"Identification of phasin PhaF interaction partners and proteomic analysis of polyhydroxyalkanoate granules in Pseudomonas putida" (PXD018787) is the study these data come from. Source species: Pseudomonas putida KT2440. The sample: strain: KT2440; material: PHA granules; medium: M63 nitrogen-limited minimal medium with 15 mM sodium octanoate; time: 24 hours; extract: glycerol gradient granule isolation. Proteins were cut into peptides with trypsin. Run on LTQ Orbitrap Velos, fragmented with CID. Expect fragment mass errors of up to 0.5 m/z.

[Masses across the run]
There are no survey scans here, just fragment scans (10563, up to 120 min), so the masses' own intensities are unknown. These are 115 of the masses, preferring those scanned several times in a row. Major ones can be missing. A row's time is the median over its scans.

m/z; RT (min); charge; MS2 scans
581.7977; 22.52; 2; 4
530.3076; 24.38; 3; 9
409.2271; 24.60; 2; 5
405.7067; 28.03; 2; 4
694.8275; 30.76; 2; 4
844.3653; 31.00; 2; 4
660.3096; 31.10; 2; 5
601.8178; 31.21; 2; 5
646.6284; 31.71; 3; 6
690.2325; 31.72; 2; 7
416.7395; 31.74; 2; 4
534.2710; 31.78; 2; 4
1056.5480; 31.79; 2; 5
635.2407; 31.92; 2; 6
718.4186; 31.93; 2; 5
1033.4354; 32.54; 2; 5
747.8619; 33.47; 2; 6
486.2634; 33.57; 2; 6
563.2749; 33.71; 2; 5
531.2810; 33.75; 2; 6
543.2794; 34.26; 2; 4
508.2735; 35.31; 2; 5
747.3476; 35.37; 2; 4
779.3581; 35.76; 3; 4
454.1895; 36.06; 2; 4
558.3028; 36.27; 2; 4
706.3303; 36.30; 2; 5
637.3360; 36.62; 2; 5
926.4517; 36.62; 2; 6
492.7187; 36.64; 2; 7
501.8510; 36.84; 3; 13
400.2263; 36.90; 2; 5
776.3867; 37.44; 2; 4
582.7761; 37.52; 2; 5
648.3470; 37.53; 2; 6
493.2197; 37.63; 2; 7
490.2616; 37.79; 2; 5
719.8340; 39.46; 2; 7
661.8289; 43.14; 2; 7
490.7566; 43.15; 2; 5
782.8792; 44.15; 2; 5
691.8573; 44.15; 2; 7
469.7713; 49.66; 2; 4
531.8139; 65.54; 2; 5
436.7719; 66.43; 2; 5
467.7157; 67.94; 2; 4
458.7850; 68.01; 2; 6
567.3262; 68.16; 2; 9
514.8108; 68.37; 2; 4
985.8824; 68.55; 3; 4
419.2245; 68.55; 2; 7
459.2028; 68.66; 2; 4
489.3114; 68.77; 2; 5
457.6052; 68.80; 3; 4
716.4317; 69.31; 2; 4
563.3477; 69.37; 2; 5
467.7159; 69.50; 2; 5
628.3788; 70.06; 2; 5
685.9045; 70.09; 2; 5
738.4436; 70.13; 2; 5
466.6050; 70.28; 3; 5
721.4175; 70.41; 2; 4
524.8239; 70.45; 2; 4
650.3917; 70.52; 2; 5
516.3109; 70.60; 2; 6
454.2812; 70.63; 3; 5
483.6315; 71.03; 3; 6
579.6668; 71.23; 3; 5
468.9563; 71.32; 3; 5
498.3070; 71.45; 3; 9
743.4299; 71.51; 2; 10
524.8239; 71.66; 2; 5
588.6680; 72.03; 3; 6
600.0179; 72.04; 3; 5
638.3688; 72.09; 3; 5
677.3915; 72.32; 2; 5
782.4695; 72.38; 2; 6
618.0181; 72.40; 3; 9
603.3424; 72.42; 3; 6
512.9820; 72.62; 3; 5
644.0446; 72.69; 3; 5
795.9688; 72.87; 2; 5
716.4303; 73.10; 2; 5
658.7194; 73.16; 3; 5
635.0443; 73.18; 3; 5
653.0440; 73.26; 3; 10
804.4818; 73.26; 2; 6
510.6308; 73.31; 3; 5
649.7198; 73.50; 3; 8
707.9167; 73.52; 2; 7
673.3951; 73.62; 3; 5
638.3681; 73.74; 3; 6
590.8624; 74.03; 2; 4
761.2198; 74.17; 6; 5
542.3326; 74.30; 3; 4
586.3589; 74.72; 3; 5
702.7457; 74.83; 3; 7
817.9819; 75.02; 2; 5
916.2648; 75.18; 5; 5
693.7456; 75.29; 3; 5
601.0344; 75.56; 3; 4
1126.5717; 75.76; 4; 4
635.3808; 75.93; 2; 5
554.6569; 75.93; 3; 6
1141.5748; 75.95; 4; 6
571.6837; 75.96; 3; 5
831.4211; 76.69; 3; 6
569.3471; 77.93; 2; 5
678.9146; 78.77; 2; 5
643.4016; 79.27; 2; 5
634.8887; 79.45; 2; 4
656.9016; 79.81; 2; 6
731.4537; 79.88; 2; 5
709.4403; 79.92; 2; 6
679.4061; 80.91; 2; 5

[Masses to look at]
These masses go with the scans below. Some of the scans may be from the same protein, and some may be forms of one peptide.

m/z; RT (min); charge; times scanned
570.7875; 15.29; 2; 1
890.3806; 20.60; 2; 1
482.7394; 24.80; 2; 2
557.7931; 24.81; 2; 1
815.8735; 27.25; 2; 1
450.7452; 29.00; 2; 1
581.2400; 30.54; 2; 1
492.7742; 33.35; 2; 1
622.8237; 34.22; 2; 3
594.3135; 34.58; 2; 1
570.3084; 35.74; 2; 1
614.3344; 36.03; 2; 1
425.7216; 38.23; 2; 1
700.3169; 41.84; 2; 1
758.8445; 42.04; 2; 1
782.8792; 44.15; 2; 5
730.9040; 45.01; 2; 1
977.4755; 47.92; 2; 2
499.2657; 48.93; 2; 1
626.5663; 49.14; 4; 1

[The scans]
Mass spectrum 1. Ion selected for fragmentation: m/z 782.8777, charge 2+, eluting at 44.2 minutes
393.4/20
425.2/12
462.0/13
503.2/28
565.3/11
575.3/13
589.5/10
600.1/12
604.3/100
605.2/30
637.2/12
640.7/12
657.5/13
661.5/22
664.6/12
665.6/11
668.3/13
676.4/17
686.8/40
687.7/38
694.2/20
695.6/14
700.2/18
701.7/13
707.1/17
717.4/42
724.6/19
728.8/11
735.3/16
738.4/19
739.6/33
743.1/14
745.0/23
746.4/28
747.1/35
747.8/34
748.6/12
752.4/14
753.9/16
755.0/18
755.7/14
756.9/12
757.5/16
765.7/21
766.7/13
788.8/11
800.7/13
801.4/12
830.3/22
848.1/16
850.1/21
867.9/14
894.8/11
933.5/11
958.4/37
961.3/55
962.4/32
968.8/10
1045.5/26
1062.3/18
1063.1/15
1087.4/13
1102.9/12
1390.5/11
Explained peaks: 503.2 is y4, 604.3 is y5, 717.4 is y6, 830.3 is y7, 958.4 is y8, 1087.4 is y9, 747.1 is y12^2, 735.3 is b6, 848.1 is b7, 961.3 is b8, 1062.3 is b9, 1390.5 is b12, 700.2 is y6-17, 605.2 is y5 M+1, 962.4 is b8 M+1
Suggested sequence: ADYQEQLITEQAR (very strong)
From: Polyphosphate kinase-2-related domain-containing protein (PP_1752, Q88M23)

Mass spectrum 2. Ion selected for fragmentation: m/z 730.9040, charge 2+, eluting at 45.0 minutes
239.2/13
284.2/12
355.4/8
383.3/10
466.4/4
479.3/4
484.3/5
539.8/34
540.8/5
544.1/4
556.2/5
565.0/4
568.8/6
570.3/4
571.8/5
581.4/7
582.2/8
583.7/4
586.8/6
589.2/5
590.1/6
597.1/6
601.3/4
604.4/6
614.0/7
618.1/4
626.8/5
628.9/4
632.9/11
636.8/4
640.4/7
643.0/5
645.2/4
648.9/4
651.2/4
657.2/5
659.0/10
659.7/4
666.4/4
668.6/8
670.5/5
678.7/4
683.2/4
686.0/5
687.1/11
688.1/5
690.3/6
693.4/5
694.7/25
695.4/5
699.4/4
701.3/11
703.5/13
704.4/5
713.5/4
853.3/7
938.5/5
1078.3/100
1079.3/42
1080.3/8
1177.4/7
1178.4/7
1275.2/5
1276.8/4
Explained peaks: 484.3 is y4, 853.3 is y8, 1078.3 is y10, 539.8 is y10^2, 1177.4 is y11, 589.2 is y11^2, 284.2 is b3, 383.3 is b4, 1079.3 is y10 M+1
Suggested sequence: IAVVPQGNVVSSYK (strong)
From: Lipoprotein (PP_0139, Q88RJ0)

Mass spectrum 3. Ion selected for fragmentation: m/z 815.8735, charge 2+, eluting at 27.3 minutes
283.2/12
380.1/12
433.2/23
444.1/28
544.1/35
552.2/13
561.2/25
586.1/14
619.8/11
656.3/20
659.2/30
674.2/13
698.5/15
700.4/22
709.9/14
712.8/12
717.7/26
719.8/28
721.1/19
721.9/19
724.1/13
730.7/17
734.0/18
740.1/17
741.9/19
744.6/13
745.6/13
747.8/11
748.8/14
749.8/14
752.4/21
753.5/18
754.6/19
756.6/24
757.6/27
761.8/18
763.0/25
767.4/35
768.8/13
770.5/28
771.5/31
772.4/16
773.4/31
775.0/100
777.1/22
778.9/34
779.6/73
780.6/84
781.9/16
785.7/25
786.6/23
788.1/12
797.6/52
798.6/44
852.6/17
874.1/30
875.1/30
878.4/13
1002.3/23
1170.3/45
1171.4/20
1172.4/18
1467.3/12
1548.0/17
Explained peaks: 433.2 is y4, 561.2 is y5, 674.2 is y6, 874.1 is y8, 1002.3 is y9, 1170.3 is y11, 586.1 is y11^2, 659.2 is y12^2, 656.3 is y6-18, 444.1 is b4-17, 1171.4 is y11 M+1
Suggested sequence: QGQM(ox)PAQAEIQGNDK (very strong)
From: Cbb3-type cytochrome c oxidase subunit (ccoP-I, Q88F46)

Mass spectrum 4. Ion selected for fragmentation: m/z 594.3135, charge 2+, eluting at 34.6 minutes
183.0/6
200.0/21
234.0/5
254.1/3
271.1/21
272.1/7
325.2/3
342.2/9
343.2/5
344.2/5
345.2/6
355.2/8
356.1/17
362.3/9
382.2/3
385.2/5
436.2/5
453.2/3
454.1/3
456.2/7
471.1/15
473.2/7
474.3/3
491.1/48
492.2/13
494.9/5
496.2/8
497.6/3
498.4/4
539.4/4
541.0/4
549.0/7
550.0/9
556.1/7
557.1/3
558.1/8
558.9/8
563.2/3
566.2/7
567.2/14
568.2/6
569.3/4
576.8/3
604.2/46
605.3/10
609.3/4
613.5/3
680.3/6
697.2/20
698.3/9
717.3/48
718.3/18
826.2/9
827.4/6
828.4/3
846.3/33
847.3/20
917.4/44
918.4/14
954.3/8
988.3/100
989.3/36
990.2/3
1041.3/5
Explained peaks: 234.0 is y2, 362.3 is y3, 491.1 is y4, 604.2 is y5, 717.3 is y6, 846.3 is y7, 917.4 is y8, 988.3 is y9, 558.9 is y10^2, 200.0 is b2, 271.1 is b3, 342.2 is b4, 471.1 is b5, 697.2 is b7, 826.2 is b8, 954.3 is b9, 1041.3 is b10, 473.2 is y4-18, 183.0 is b2-17, 254.1 is b3-17, 453.2 is b5-18, 454.1 is b5-17, 566.2 is b6-18, 567.2 is b6-17, 680.3 is b7-17, 474.3 is y4-18 M+1, 492.2 is y4 M+1, 568.2 is b6-17 M+1, 605.3 is y5 M+1, 698.3 is b7 M+1, 718.3 is y6 M+1, 827.4 is b8 M+1, 847.3 is y7 M+1, 918.4 is y8 M+1, 989.3 is y9 M+1
Suggested sequence: AQAAEIIEQSK (very strong)
From: ATP synthase subunit b (atpF, Q88BX0)

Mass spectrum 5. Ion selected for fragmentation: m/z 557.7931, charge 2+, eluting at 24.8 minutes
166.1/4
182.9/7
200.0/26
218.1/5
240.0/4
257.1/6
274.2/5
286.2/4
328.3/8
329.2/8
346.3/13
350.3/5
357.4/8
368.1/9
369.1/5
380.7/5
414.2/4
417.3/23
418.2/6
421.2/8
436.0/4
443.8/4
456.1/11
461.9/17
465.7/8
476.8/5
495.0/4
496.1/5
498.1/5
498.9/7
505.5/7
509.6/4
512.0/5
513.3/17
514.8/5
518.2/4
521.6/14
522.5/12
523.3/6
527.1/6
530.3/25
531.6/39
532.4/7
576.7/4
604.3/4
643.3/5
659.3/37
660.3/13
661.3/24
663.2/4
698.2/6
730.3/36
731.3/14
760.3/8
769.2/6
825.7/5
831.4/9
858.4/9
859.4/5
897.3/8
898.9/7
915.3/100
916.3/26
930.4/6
Explained peaks: 218.1 is y2, 346.3 is y3, 417.3 is y4, 530.3 is y5, 659.3 is y6, 730.3 is y7, 858.4 is y8, 915.3 is y9, 200.0 is b2, 257.1 is b3, 456.1 is b5, 698.2 is b7, 769.2 is b8, 329.2 is y3-17, 182.9 is b2-17, 240.0 is b3-17, 368.1 is b4-17, 513.3 is y5-17 or y10-18^2, 418.2 is y4 M+1, 660.3 is y6 M+1, 731.3 is y7 M+1, 859.4 is y8 M+1, 916.3 is y9 M+1
Suggested sequence: AQGQAELAQAK (very strong)
From: Outer membrane efflux protein (PP_0805, Q88PP3)

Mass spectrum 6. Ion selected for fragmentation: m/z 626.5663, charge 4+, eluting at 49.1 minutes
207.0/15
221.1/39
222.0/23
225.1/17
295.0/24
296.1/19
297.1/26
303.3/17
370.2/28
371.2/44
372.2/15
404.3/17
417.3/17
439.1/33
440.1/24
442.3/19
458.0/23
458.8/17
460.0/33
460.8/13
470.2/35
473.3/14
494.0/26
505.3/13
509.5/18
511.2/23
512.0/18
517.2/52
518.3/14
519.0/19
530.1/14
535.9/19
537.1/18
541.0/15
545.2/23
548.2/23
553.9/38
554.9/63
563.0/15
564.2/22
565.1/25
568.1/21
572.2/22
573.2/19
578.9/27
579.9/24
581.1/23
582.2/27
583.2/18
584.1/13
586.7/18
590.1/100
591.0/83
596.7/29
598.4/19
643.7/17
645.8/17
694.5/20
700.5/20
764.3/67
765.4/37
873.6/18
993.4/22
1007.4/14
Explained peaks: none
Suggested sequence: not identified

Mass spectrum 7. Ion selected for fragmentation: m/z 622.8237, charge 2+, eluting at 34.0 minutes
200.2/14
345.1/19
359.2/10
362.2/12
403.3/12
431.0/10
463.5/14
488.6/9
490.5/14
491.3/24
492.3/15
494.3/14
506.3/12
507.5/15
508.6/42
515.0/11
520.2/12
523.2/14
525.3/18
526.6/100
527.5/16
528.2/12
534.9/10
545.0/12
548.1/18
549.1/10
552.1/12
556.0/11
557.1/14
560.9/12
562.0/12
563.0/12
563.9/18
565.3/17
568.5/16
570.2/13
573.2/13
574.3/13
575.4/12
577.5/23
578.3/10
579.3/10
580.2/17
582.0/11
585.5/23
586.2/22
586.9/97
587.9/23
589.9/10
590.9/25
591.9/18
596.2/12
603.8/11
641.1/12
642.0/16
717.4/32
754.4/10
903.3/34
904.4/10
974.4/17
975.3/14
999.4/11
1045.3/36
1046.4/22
Compared with scan 4, the neutral mass is about 57.02 Da heavier. Recurring here: that scan's y3 and y6. Moved by the same mass: that scan's b5 to 528.2, b7 to 754.4, y7 to 903.3, y8 to 974.4, y9 to 1045.3.
Explained peaks: 362.2 is y3, 717.4 is y6, 359.2 is y6^2, 903.3 is y7, 974.4 is y8, 1045.3 is y9, 523.2 is y9^2, 528.2 is b5, 641.1 is b6, 754.4 is b7, 904.4 is y7 M+1, 1046.4 is y9 M+1
Suggested sequence: AQAAE(cam)IIEQSK (strong)
From: ATP synthase subunit b (atpF, Q88BX0)

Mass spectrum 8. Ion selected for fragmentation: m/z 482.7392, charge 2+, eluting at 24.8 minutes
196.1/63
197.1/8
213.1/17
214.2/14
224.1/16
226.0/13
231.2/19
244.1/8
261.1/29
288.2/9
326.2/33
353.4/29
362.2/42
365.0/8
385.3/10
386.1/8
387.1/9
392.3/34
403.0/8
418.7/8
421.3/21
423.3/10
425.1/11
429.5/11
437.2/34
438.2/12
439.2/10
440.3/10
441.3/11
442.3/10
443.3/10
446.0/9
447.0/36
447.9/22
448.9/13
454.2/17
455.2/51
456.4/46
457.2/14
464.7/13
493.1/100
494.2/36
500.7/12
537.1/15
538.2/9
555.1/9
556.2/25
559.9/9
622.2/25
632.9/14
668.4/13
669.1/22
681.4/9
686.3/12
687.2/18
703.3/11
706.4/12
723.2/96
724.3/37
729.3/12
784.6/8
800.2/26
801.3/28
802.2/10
Explained peaks: 261.1 is y2, 392.3 is y3, 493.1 is y4, 622.2 is y5, 723.2 is y6, 362.2 is y6^2, 224.1 is b2-18, 326.2 is b3-17, 454.2 is b4-18, 555.1 is b5-18, 556.2 is b5-17, 686.3 is b6-18, 687.2 is b6-17, 800.2 is b7-18, 801.3 is b7-17, 494.2 is y4 M+1, 724.3 is y6 M+1, 802.2 is b7-17 M+1
Suggested sequence: QITETMNK (very strong)
From: DUF541 domain-containing protein (PP_0886, Q88PG4)

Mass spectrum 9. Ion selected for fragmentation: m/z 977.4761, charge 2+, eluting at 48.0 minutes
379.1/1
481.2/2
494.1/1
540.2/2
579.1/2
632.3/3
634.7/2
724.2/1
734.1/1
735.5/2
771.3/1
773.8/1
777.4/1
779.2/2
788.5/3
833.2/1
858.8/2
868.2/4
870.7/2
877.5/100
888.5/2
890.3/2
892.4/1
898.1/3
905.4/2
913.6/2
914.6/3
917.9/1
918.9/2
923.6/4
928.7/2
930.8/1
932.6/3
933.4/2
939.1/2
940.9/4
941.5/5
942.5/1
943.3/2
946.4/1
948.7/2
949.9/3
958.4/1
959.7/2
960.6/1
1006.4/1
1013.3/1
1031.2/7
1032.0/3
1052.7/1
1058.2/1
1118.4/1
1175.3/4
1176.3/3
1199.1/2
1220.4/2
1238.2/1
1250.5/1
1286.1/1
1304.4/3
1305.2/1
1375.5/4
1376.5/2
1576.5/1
Explained peaks: 1031.2 is y9, 1175.3 is y11, 1304.4 is y12, 1375.5 is y13, 877.5 is y17^2, 579.1 is b6, 868.2 is y17-18^2, 918.9 is y18-18^2, 632.3 is b7-18, 905.4 is b10-18, 1176.3 is y11 M+1, 1376.5 is y13 M+1
Suggested sequence: VTPPALAEGSPAELDQAC(cam)K (strong)
From: Outer membrane efflux protein (PP_0805, Q88PP3)

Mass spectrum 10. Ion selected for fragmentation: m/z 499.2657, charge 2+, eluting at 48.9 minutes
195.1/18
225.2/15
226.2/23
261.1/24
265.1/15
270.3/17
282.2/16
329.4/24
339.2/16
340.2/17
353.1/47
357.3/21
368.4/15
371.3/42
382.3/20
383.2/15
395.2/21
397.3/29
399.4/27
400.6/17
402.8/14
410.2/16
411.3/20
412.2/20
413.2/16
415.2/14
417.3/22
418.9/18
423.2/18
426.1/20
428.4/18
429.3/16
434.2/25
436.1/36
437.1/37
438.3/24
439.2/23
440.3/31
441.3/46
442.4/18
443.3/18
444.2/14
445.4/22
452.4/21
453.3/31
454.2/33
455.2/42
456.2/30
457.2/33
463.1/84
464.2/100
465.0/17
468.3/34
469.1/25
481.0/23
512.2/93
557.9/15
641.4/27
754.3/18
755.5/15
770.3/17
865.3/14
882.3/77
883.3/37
Explained peaks: 357.3 is y3, 770.3 is y7, 512.2 is b5, 641.4 is b6, 754.3 is b7, 882.3 is b8, 395.2 is b4-18, 339.2 is b3-17 or y3-18, 865.3 is b8-17 or y8-18
Suggested sequence: NLQGVEIQP (strong)
From: Outer membrane efflux protein (PP_0805, Q88PP3)

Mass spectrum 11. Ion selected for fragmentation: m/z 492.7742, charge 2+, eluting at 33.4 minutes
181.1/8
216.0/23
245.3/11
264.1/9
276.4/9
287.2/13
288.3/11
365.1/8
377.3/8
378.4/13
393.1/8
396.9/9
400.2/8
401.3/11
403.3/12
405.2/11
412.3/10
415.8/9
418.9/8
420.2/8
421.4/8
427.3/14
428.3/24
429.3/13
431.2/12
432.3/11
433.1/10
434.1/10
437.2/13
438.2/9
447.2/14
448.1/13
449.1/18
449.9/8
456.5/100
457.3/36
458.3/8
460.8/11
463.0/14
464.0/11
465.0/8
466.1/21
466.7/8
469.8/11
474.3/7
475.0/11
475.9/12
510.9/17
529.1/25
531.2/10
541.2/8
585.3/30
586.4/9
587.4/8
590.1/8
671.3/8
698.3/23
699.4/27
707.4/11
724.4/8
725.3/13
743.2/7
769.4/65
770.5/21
Explained peaks: 585.3 is y5, 698.3 is y6, 769.4 is y7, 216.0 is b2, 287.2 is b3, 400.2 is b4, 529.1 is b5, 586.4 is y5 M+1, 770.5 is y7 M+1
Suggested sequence: SQALEPIAR (very strong)
From: ImcF-like family protein (PP_3091, Q88IA8)

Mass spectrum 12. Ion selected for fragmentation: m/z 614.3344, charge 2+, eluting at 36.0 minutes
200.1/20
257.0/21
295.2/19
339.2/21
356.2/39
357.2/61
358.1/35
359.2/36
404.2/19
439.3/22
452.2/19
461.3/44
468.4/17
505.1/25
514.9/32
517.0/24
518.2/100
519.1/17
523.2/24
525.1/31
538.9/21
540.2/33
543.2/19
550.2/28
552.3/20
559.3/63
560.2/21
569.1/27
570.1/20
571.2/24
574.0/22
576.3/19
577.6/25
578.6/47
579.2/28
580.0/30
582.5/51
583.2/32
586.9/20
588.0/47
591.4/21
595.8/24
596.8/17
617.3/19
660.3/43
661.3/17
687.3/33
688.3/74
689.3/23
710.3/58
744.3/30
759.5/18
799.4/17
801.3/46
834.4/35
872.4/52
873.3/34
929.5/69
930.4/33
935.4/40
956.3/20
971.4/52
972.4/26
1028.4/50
Explained peaks: 404.2 is y3, 461.3 is y4, 518.2 is y5, 617.3 is y6, 688.3 is y7, 801.3 is y8, 872.4 is y9, 929.5 is y10, 1028.4 is y11, 514.9 is y11^2, 200.1 is b2, 356.2 is b4, 540.2 is b6, 710.3 is b8, 523.2 is b6-17, 519.1 is y5 M+1, 689.3 is y7 M+1, 873.3 is y9 M+1, 930.4 is y10 M+1
Suggested sequence: AQVGALAVGGAE(cam)K (weak); or AQVGALAVGGAEK(cam) (very weak)
Same sequence; the site is what is uncertain.
From: ATP synthase subunit b (atpF, Q88BX0), if the peptide is right

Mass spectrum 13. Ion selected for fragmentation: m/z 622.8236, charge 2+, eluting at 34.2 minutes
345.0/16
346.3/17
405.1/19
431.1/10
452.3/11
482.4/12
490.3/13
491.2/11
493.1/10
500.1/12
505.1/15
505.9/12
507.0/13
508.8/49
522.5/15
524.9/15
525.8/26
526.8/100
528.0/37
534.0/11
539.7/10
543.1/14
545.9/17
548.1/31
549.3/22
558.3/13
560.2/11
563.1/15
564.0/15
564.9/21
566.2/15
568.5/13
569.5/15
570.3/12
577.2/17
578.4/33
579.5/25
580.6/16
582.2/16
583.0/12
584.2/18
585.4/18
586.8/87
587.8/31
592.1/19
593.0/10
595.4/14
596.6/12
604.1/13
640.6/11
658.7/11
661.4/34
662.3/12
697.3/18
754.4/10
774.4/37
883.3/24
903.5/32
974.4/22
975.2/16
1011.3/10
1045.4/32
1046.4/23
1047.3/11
The same precursor as scan 7 and at about the same time. A modification may sit on another residue here, which would move the fragments between the two sites. Recurring here: that scan's y7, y8 and y9.
Explained peaks: 548.1 is y4, 661.4 is y5, 774.4 is y6, 903.5 is y7, 452.3 is y7^2, 974.4 is y8, 1045.4 is y9, 584.2 is b6, 697.3 is b7, 883.3 is b8, 1011.3 is b9, 566.2 is b6-18, 662.3 is y5 M+1, 975.2 is y8 M+1, 1046.4 is y9 M+1
Suggested sequence: AQAAEIIE(cam)QSK (moderate)
From: ATP synthase subunit b (atpF, Q88BX0), if the peptide is right

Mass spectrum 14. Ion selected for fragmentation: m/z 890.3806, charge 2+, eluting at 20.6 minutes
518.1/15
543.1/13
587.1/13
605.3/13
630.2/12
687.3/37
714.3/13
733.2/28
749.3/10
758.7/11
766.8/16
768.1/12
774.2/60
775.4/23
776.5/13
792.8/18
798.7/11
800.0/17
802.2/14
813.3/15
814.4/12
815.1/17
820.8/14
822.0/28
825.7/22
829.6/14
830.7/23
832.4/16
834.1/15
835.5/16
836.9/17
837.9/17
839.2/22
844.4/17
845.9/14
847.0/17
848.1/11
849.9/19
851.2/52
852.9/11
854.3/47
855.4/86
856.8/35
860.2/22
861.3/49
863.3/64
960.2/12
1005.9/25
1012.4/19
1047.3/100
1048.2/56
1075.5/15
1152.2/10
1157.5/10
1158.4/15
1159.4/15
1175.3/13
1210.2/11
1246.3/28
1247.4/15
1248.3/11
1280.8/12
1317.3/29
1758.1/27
Explained peaks: 630.2 is y5, 687.3 is y6, 774.2 is y7, 960.2 is y9, 1047.3 is y10, 1175.3 is y11, 1246.3 is y12, 1317.3 is y13, 766.8 is y15^2, 847.0 is y16^2, 605.3 is b6, 733.2 is b7, 1157.5 is y11-18, 1158.4 is y11-17, 587.1 is b6-18, 802.2 is b8-18, 775.4 is y7 M+1, 1048.2 is y10 M+1, 1247.4 is y12 M+1
Suggested sequence: SC(cam)SQAAQSADSGQQQAR (very strong)
From: Methyl-accepting chemotaxis transducer (PP_0584, Q88QB0)

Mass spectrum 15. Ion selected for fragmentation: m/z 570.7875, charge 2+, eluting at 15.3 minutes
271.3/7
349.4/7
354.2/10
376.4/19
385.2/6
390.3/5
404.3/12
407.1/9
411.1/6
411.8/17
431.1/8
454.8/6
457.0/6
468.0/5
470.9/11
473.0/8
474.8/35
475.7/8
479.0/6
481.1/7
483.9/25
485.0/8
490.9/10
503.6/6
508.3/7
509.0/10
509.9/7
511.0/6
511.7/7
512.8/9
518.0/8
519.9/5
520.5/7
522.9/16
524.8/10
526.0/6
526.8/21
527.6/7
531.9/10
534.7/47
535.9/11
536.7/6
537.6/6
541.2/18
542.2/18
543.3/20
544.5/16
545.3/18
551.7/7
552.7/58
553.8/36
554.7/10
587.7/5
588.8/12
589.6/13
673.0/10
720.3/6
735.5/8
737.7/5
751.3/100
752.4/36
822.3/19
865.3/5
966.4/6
Explained peaks: 404.3 is y3, 541.2 is y4, 751.3 is y6, 376.4 is y6^2, 822.3 is y7, 411.8 is y7^2, 865.3 is b9, 474.8 is y9-18^2 or b10-18^2, 483.9 is y9^2 or b10^2, 752.4 is y6 M+1
Suggested sequence: SSGSAPIHQTR (very strong)
From: Tim44-like domain-containing protein (PP_5353, Q88C30)

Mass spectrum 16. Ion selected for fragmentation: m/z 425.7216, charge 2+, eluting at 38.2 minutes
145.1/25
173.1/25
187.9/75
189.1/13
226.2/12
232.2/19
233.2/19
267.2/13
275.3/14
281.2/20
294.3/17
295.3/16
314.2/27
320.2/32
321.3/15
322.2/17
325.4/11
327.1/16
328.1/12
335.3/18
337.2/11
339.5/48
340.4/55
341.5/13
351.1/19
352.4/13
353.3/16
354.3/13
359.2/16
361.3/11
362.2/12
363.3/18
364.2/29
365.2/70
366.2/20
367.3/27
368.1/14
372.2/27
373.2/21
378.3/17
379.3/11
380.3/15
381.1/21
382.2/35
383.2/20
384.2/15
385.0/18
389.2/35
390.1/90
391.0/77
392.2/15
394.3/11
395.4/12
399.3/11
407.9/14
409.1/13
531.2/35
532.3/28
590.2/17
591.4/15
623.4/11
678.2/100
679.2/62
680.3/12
Explained peaks: 232.2 is y2, 361.3 is y3, 531.2 is y5, 678.2 is y6, 339.5 is y6^2, 173.1 is b2, 320.2 is b3, 359.2 is b4-18, 145.1 is a2
Suggested sequence: TAFGLEGR (strong)
From: Outer membrane efflux protein (PP_0805, Q88PP3)

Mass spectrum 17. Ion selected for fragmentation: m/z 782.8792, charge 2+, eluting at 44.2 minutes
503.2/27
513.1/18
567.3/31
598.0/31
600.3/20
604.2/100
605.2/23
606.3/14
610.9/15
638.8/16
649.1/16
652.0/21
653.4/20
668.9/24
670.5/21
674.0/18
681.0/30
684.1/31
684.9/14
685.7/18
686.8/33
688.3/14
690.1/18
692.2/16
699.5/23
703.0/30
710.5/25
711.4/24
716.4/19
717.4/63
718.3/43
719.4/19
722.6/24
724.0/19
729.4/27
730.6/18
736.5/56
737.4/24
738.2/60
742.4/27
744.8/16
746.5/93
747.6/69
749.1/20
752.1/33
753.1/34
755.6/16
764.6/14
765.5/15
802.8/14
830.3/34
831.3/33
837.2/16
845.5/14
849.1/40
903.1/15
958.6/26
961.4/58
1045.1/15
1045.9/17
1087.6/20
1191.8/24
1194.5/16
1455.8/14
Same precursor as scan 1 and at about the same time. Recurring here: scan 1's b8, y4, y5, y6, y7, y8 and y9.
Explained peaks: 503.2 is y4, 604.2 is y5, 717.4 is y6, 830.3 is y7, 958.6 is y8, 1087.6 is y9, 690.1 is y11^2, 961.4 is b8, 605.2 is y5 M+1
Suggested sequence: ADYQEQLITEQAR (very strong)
From: Polyphosphate kinase-2-related domain-containing protein (PP_1752, Q88M23)

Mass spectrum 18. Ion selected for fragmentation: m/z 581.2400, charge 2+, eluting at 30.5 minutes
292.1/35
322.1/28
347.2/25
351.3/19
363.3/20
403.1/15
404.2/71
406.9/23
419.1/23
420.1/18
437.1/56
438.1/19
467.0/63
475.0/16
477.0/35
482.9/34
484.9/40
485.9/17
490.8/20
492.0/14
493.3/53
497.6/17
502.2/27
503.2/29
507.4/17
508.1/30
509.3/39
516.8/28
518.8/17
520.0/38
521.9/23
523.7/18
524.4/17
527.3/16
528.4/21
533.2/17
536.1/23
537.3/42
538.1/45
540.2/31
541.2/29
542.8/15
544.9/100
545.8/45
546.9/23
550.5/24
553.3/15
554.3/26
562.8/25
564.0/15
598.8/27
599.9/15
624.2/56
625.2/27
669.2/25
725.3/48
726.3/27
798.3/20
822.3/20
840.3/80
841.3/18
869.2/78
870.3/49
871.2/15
Explained peaks: 347.2 is y3, 404.2 is y4, 624.2 is y6, 725.3 is y7, 363.3 is y7^2, 840.3 is y8, 502.2 is y9^2, 322.1 is b3, 437.1 is b4, 538.1 is b5, 822.3 is y8-18, 419.1 is b4-18, 438.1 is b4 M+1, 625.2 is y6 M+1, 726.3 is y7 M+1, 841.3 is y8 M+1
Suggested sequence: TGYDTGYGGDR (very strong)
From: Outer membrane efflux protein (PP_0805, Q88PP3)

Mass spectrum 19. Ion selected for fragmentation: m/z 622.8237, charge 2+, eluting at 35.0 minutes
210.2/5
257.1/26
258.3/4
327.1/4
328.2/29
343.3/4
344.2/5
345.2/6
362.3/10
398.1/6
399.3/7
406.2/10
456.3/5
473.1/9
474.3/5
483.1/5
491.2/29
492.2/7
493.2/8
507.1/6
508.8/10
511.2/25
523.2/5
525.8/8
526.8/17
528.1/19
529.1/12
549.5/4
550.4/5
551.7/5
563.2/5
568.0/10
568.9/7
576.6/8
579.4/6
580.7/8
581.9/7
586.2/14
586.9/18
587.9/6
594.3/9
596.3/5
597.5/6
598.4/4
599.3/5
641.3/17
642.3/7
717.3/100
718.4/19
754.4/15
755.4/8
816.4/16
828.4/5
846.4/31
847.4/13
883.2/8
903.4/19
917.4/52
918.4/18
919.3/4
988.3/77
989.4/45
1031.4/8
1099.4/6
Same precursor as scan 7. A modification may sit on another residue here, which would move the fragments between the two sites. Recurring here: that scan's b5, b6, b7, y3 and y6.
Explained peaks: 362.3 is y3, 491.2 is y4, 717.3 is y6, 846.4 is y7, 917.4 is y8, 988.3 is y9, 257.1 is b2, 328.2 is b3, 399.3 is b4, 528.1 is b5, 641.3 is b6, 754.4 is b7, 883.2 is b8, 344.2 is y3-18, 345.2 is y3-17, 473.1 is y4-18, 586.2 is y5-18, 828.4 is y7-18, 1099.4 is y10-17, 511.2 is b5-17, 492.2 is y4 M+1, 642.3 is b6 M+1, 718.4 is y6 M+1, 755.4 is b7 M+1, 847.4 is y7 M+1, 918.4 is y8 M+1, 989.4 is y9 M+1
Suggested sequence: (cam)-AQAAEIIEQSK (moderate)
From: ATP synthase subunit b (atpF, Q88BX0), if the peptide is right

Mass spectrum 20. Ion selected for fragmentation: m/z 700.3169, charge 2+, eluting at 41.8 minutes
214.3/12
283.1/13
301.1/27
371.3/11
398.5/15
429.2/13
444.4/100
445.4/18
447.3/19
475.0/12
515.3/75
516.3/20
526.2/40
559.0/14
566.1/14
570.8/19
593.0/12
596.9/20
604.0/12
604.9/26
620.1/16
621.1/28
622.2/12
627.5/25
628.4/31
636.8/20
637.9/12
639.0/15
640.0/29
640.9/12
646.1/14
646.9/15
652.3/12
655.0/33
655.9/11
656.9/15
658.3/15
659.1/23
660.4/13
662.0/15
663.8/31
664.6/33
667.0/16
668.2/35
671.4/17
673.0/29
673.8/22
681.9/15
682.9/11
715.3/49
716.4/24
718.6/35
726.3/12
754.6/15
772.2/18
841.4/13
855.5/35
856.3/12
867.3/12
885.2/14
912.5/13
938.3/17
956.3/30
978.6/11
Explained peaks: 444.4 is y4, 515.3 is y5, 628.4 is y6, 715.3 is y7, 772.2 is b7, 885.2 is b8, 956.3 is b9, 867.3 is b8-18, 938.3 is b9-18, 445.4 is y4 M+1, 516.3 is y5 M+1, 716.4 is y7 M+1
Suggested sequence: M(ox)AGM(ox)DFSIAPATR (strong)
From: DUF541 domain-containing protein (PP_0886, Q88PG4)

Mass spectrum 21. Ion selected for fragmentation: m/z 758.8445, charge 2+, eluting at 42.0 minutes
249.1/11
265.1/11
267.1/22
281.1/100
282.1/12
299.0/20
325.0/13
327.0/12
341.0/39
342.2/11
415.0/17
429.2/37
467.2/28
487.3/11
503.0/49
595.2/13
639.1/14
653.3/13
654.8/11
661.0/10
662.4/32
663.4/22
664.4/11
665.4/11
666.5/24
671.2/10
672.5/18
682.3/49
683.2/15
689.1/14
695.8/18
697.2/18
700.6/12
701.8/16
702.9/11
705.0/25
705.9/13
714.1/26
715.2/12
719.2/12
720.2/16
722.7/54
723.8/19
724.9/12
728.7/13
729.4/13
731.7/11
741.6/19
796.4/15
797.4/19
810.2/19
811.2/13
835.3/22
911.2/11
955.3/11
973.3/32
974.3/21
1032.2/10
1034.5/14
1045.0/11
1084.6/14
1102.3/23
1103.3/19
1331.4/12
Explained peaks: 467.2 is y3, 595.2 is y4, 682.3 is y5, 810.2 is y6, 973.3 is y7, 487.3 is y7^2, 1102.3 is y8, 415.0 is b4, 835.3 is b7, 955.3 is y7-18, 689.1 is b6-18, 1032.2 is b9-18, 683.2 is y5 M+1, 811.2 is y6 M+1, 974.3 is y7 M+1, 1103.3 is y8 M+1
Suggested sequence: ATLEEYQSQYER (very strong)
From: Outer membrane efflux protein (PP_0805, Q88PP3)

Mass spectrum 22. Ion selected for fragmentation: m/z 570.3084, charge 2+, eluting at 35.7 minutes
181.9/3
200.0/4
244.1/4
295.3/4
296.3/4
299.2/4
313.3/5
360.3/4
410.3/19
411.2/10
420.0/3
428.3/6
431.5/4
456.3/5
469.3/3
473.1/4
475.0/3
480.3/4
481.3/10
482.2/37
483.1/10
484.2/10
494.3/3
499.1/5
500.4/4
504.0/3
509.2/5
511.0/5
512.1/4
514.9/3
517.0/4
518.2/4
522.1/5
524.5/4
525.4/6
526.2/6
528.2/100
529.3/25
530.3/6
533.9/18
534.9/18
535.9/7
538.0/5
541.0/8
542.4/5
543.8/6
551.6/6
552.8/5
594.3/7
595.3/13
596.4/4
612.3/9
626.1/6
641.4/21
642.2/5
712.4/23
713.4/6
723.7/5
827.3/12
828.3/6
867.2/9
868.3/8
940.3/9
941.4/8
Explained peaks: 528.2 is y5, 641.4 is y6, 712.4 is y7, 827.3 is y8, 940.3 is y9, 200.0 is b2, 313.3 is b3, 499.1 is b5, 612.3 is b6, 482.2 is b5-17, 594.3 is b6-18, 595.3 is b6-17, 483.1 is b5-17 M+1, 529.3 is y5 M+1, 596.4 is b6-17 M+1, 642.2 is y6 M+1, 713.4 is y7 M+1, 828.3 is y8 M+1
Suggested sequence: QAIDALPAGQR (very strong)
From: Acyl-homoserine lactone acylase QuiP (quiP, Q88NU6)

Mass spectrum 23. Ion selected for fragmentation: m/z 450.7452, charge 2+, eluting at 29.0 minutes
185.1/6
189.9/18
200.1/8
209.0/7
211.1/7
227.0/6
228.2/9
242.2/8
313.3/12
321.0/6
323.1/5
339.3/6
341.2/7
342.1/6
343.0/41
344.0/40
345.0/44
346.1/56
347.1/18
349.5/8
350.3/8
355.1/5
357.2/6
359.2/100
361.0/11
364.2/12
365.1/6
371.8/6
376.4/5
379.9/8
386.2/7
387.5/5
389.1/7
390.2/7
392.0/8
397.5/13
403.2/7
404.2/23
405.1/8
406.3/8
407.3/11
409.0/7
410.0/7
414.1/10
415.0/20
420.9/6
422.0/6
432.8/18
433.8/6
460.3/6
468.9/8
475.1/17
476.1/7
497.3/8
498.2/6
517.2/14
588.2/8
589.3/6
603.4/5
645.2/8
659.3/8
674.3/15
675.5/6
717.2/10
Explained peaks: 403.2 is y3, 460.3 is y4, 517.2 is y5, 645.2 is y6, 379.9 is y7^2, 386.2 is y3-17, 228.2 is a3
Suggested sequence: AALQGGIDR (moderate)

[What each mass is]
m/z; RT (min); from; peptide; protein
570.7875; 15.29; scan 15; SSGSAPIHQTR; Tim44-like domain-containing protein (Q88C30)
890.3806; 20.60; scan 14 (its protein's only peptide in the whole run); SC(cam)SQAAQSADSGQQQAR; Methyl-accepting chemotaxis transducer (Q88QB0) (rests on one peptide)
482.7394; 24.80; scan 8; QITETMNK; DUF541 domain-containing protein (Q88PG4)
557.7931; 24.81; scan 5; AQGQAELAQAK; Outer membrane efflux protein (Q88PP3)
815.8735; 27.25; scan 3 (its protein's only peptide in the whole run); QGQM(ox)PAQAEIQGNDK; ccoP-I (rests on one peptide)
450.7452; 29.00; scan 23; AALQGGIDR (uncertain); -
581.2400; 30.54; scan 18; TGYDTGYGGDR; Outer membrane efflux protein (Q88PP3)
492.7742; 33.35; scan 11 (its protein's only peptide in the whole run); SQALEPIAR; ImcF-like family protein (Q88IA8) (rests on one peptide)
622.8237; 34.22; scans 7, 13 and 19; AQAAE(cam)IIEQSK; atpF
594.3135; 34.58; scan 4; AQAAEIIEQSK; atpF
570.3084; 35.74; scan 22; QAIDALPAGQR; quiP
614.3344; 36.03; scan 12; AQVGALAVGGAE(cam)K (uncertain); atpF, if the peptide is right
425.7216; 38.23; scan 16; TAFGLEGR; Outer membrane efflux protein (Q88PP3)
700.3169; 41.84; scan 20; M(ox)AGM(ox)DFSIAPATR; DUF541 domain-containing protein (Q88PG4)
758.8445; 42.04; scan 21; ATLEEYQSQYER; Outer membrane efflux protein (Q88PP3)
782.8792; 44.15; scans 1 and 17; ADYQEQLITEQAR; Polyphosphate kinase-2-related domain-containing protein (Q88M23)
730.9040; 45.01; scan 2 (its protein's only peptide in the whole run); IAVVPQGNVVSSYK; Lipoprotein (Q88RJ0) (rests on one peptide)
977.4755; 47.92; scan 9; VTPPALAEGSPAELDQAC(cam)K; Outer membrane efflux protein (Q88PP3)
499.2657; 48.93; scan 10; NLQGVEIQP; Outer membrane efflux protein (Q88PP3)
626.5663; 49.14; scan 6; unknown; -

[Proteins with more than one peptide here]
- Scans 5, 9, 10, 16, 18 and 21: 6 peptides of Outer membrane efflux protein (PP_0805, Q88PP3). These scans cover residues 115-125, 230-241, 253-271, 291-301 and 462-478 of its 478 residues.
- Scans 8 and 20: 2 peptides of DUF541 domain-containing protein (PP_0886, Q88PG4). These scans cover residues 67-74 and 137-149 of its 238 residues.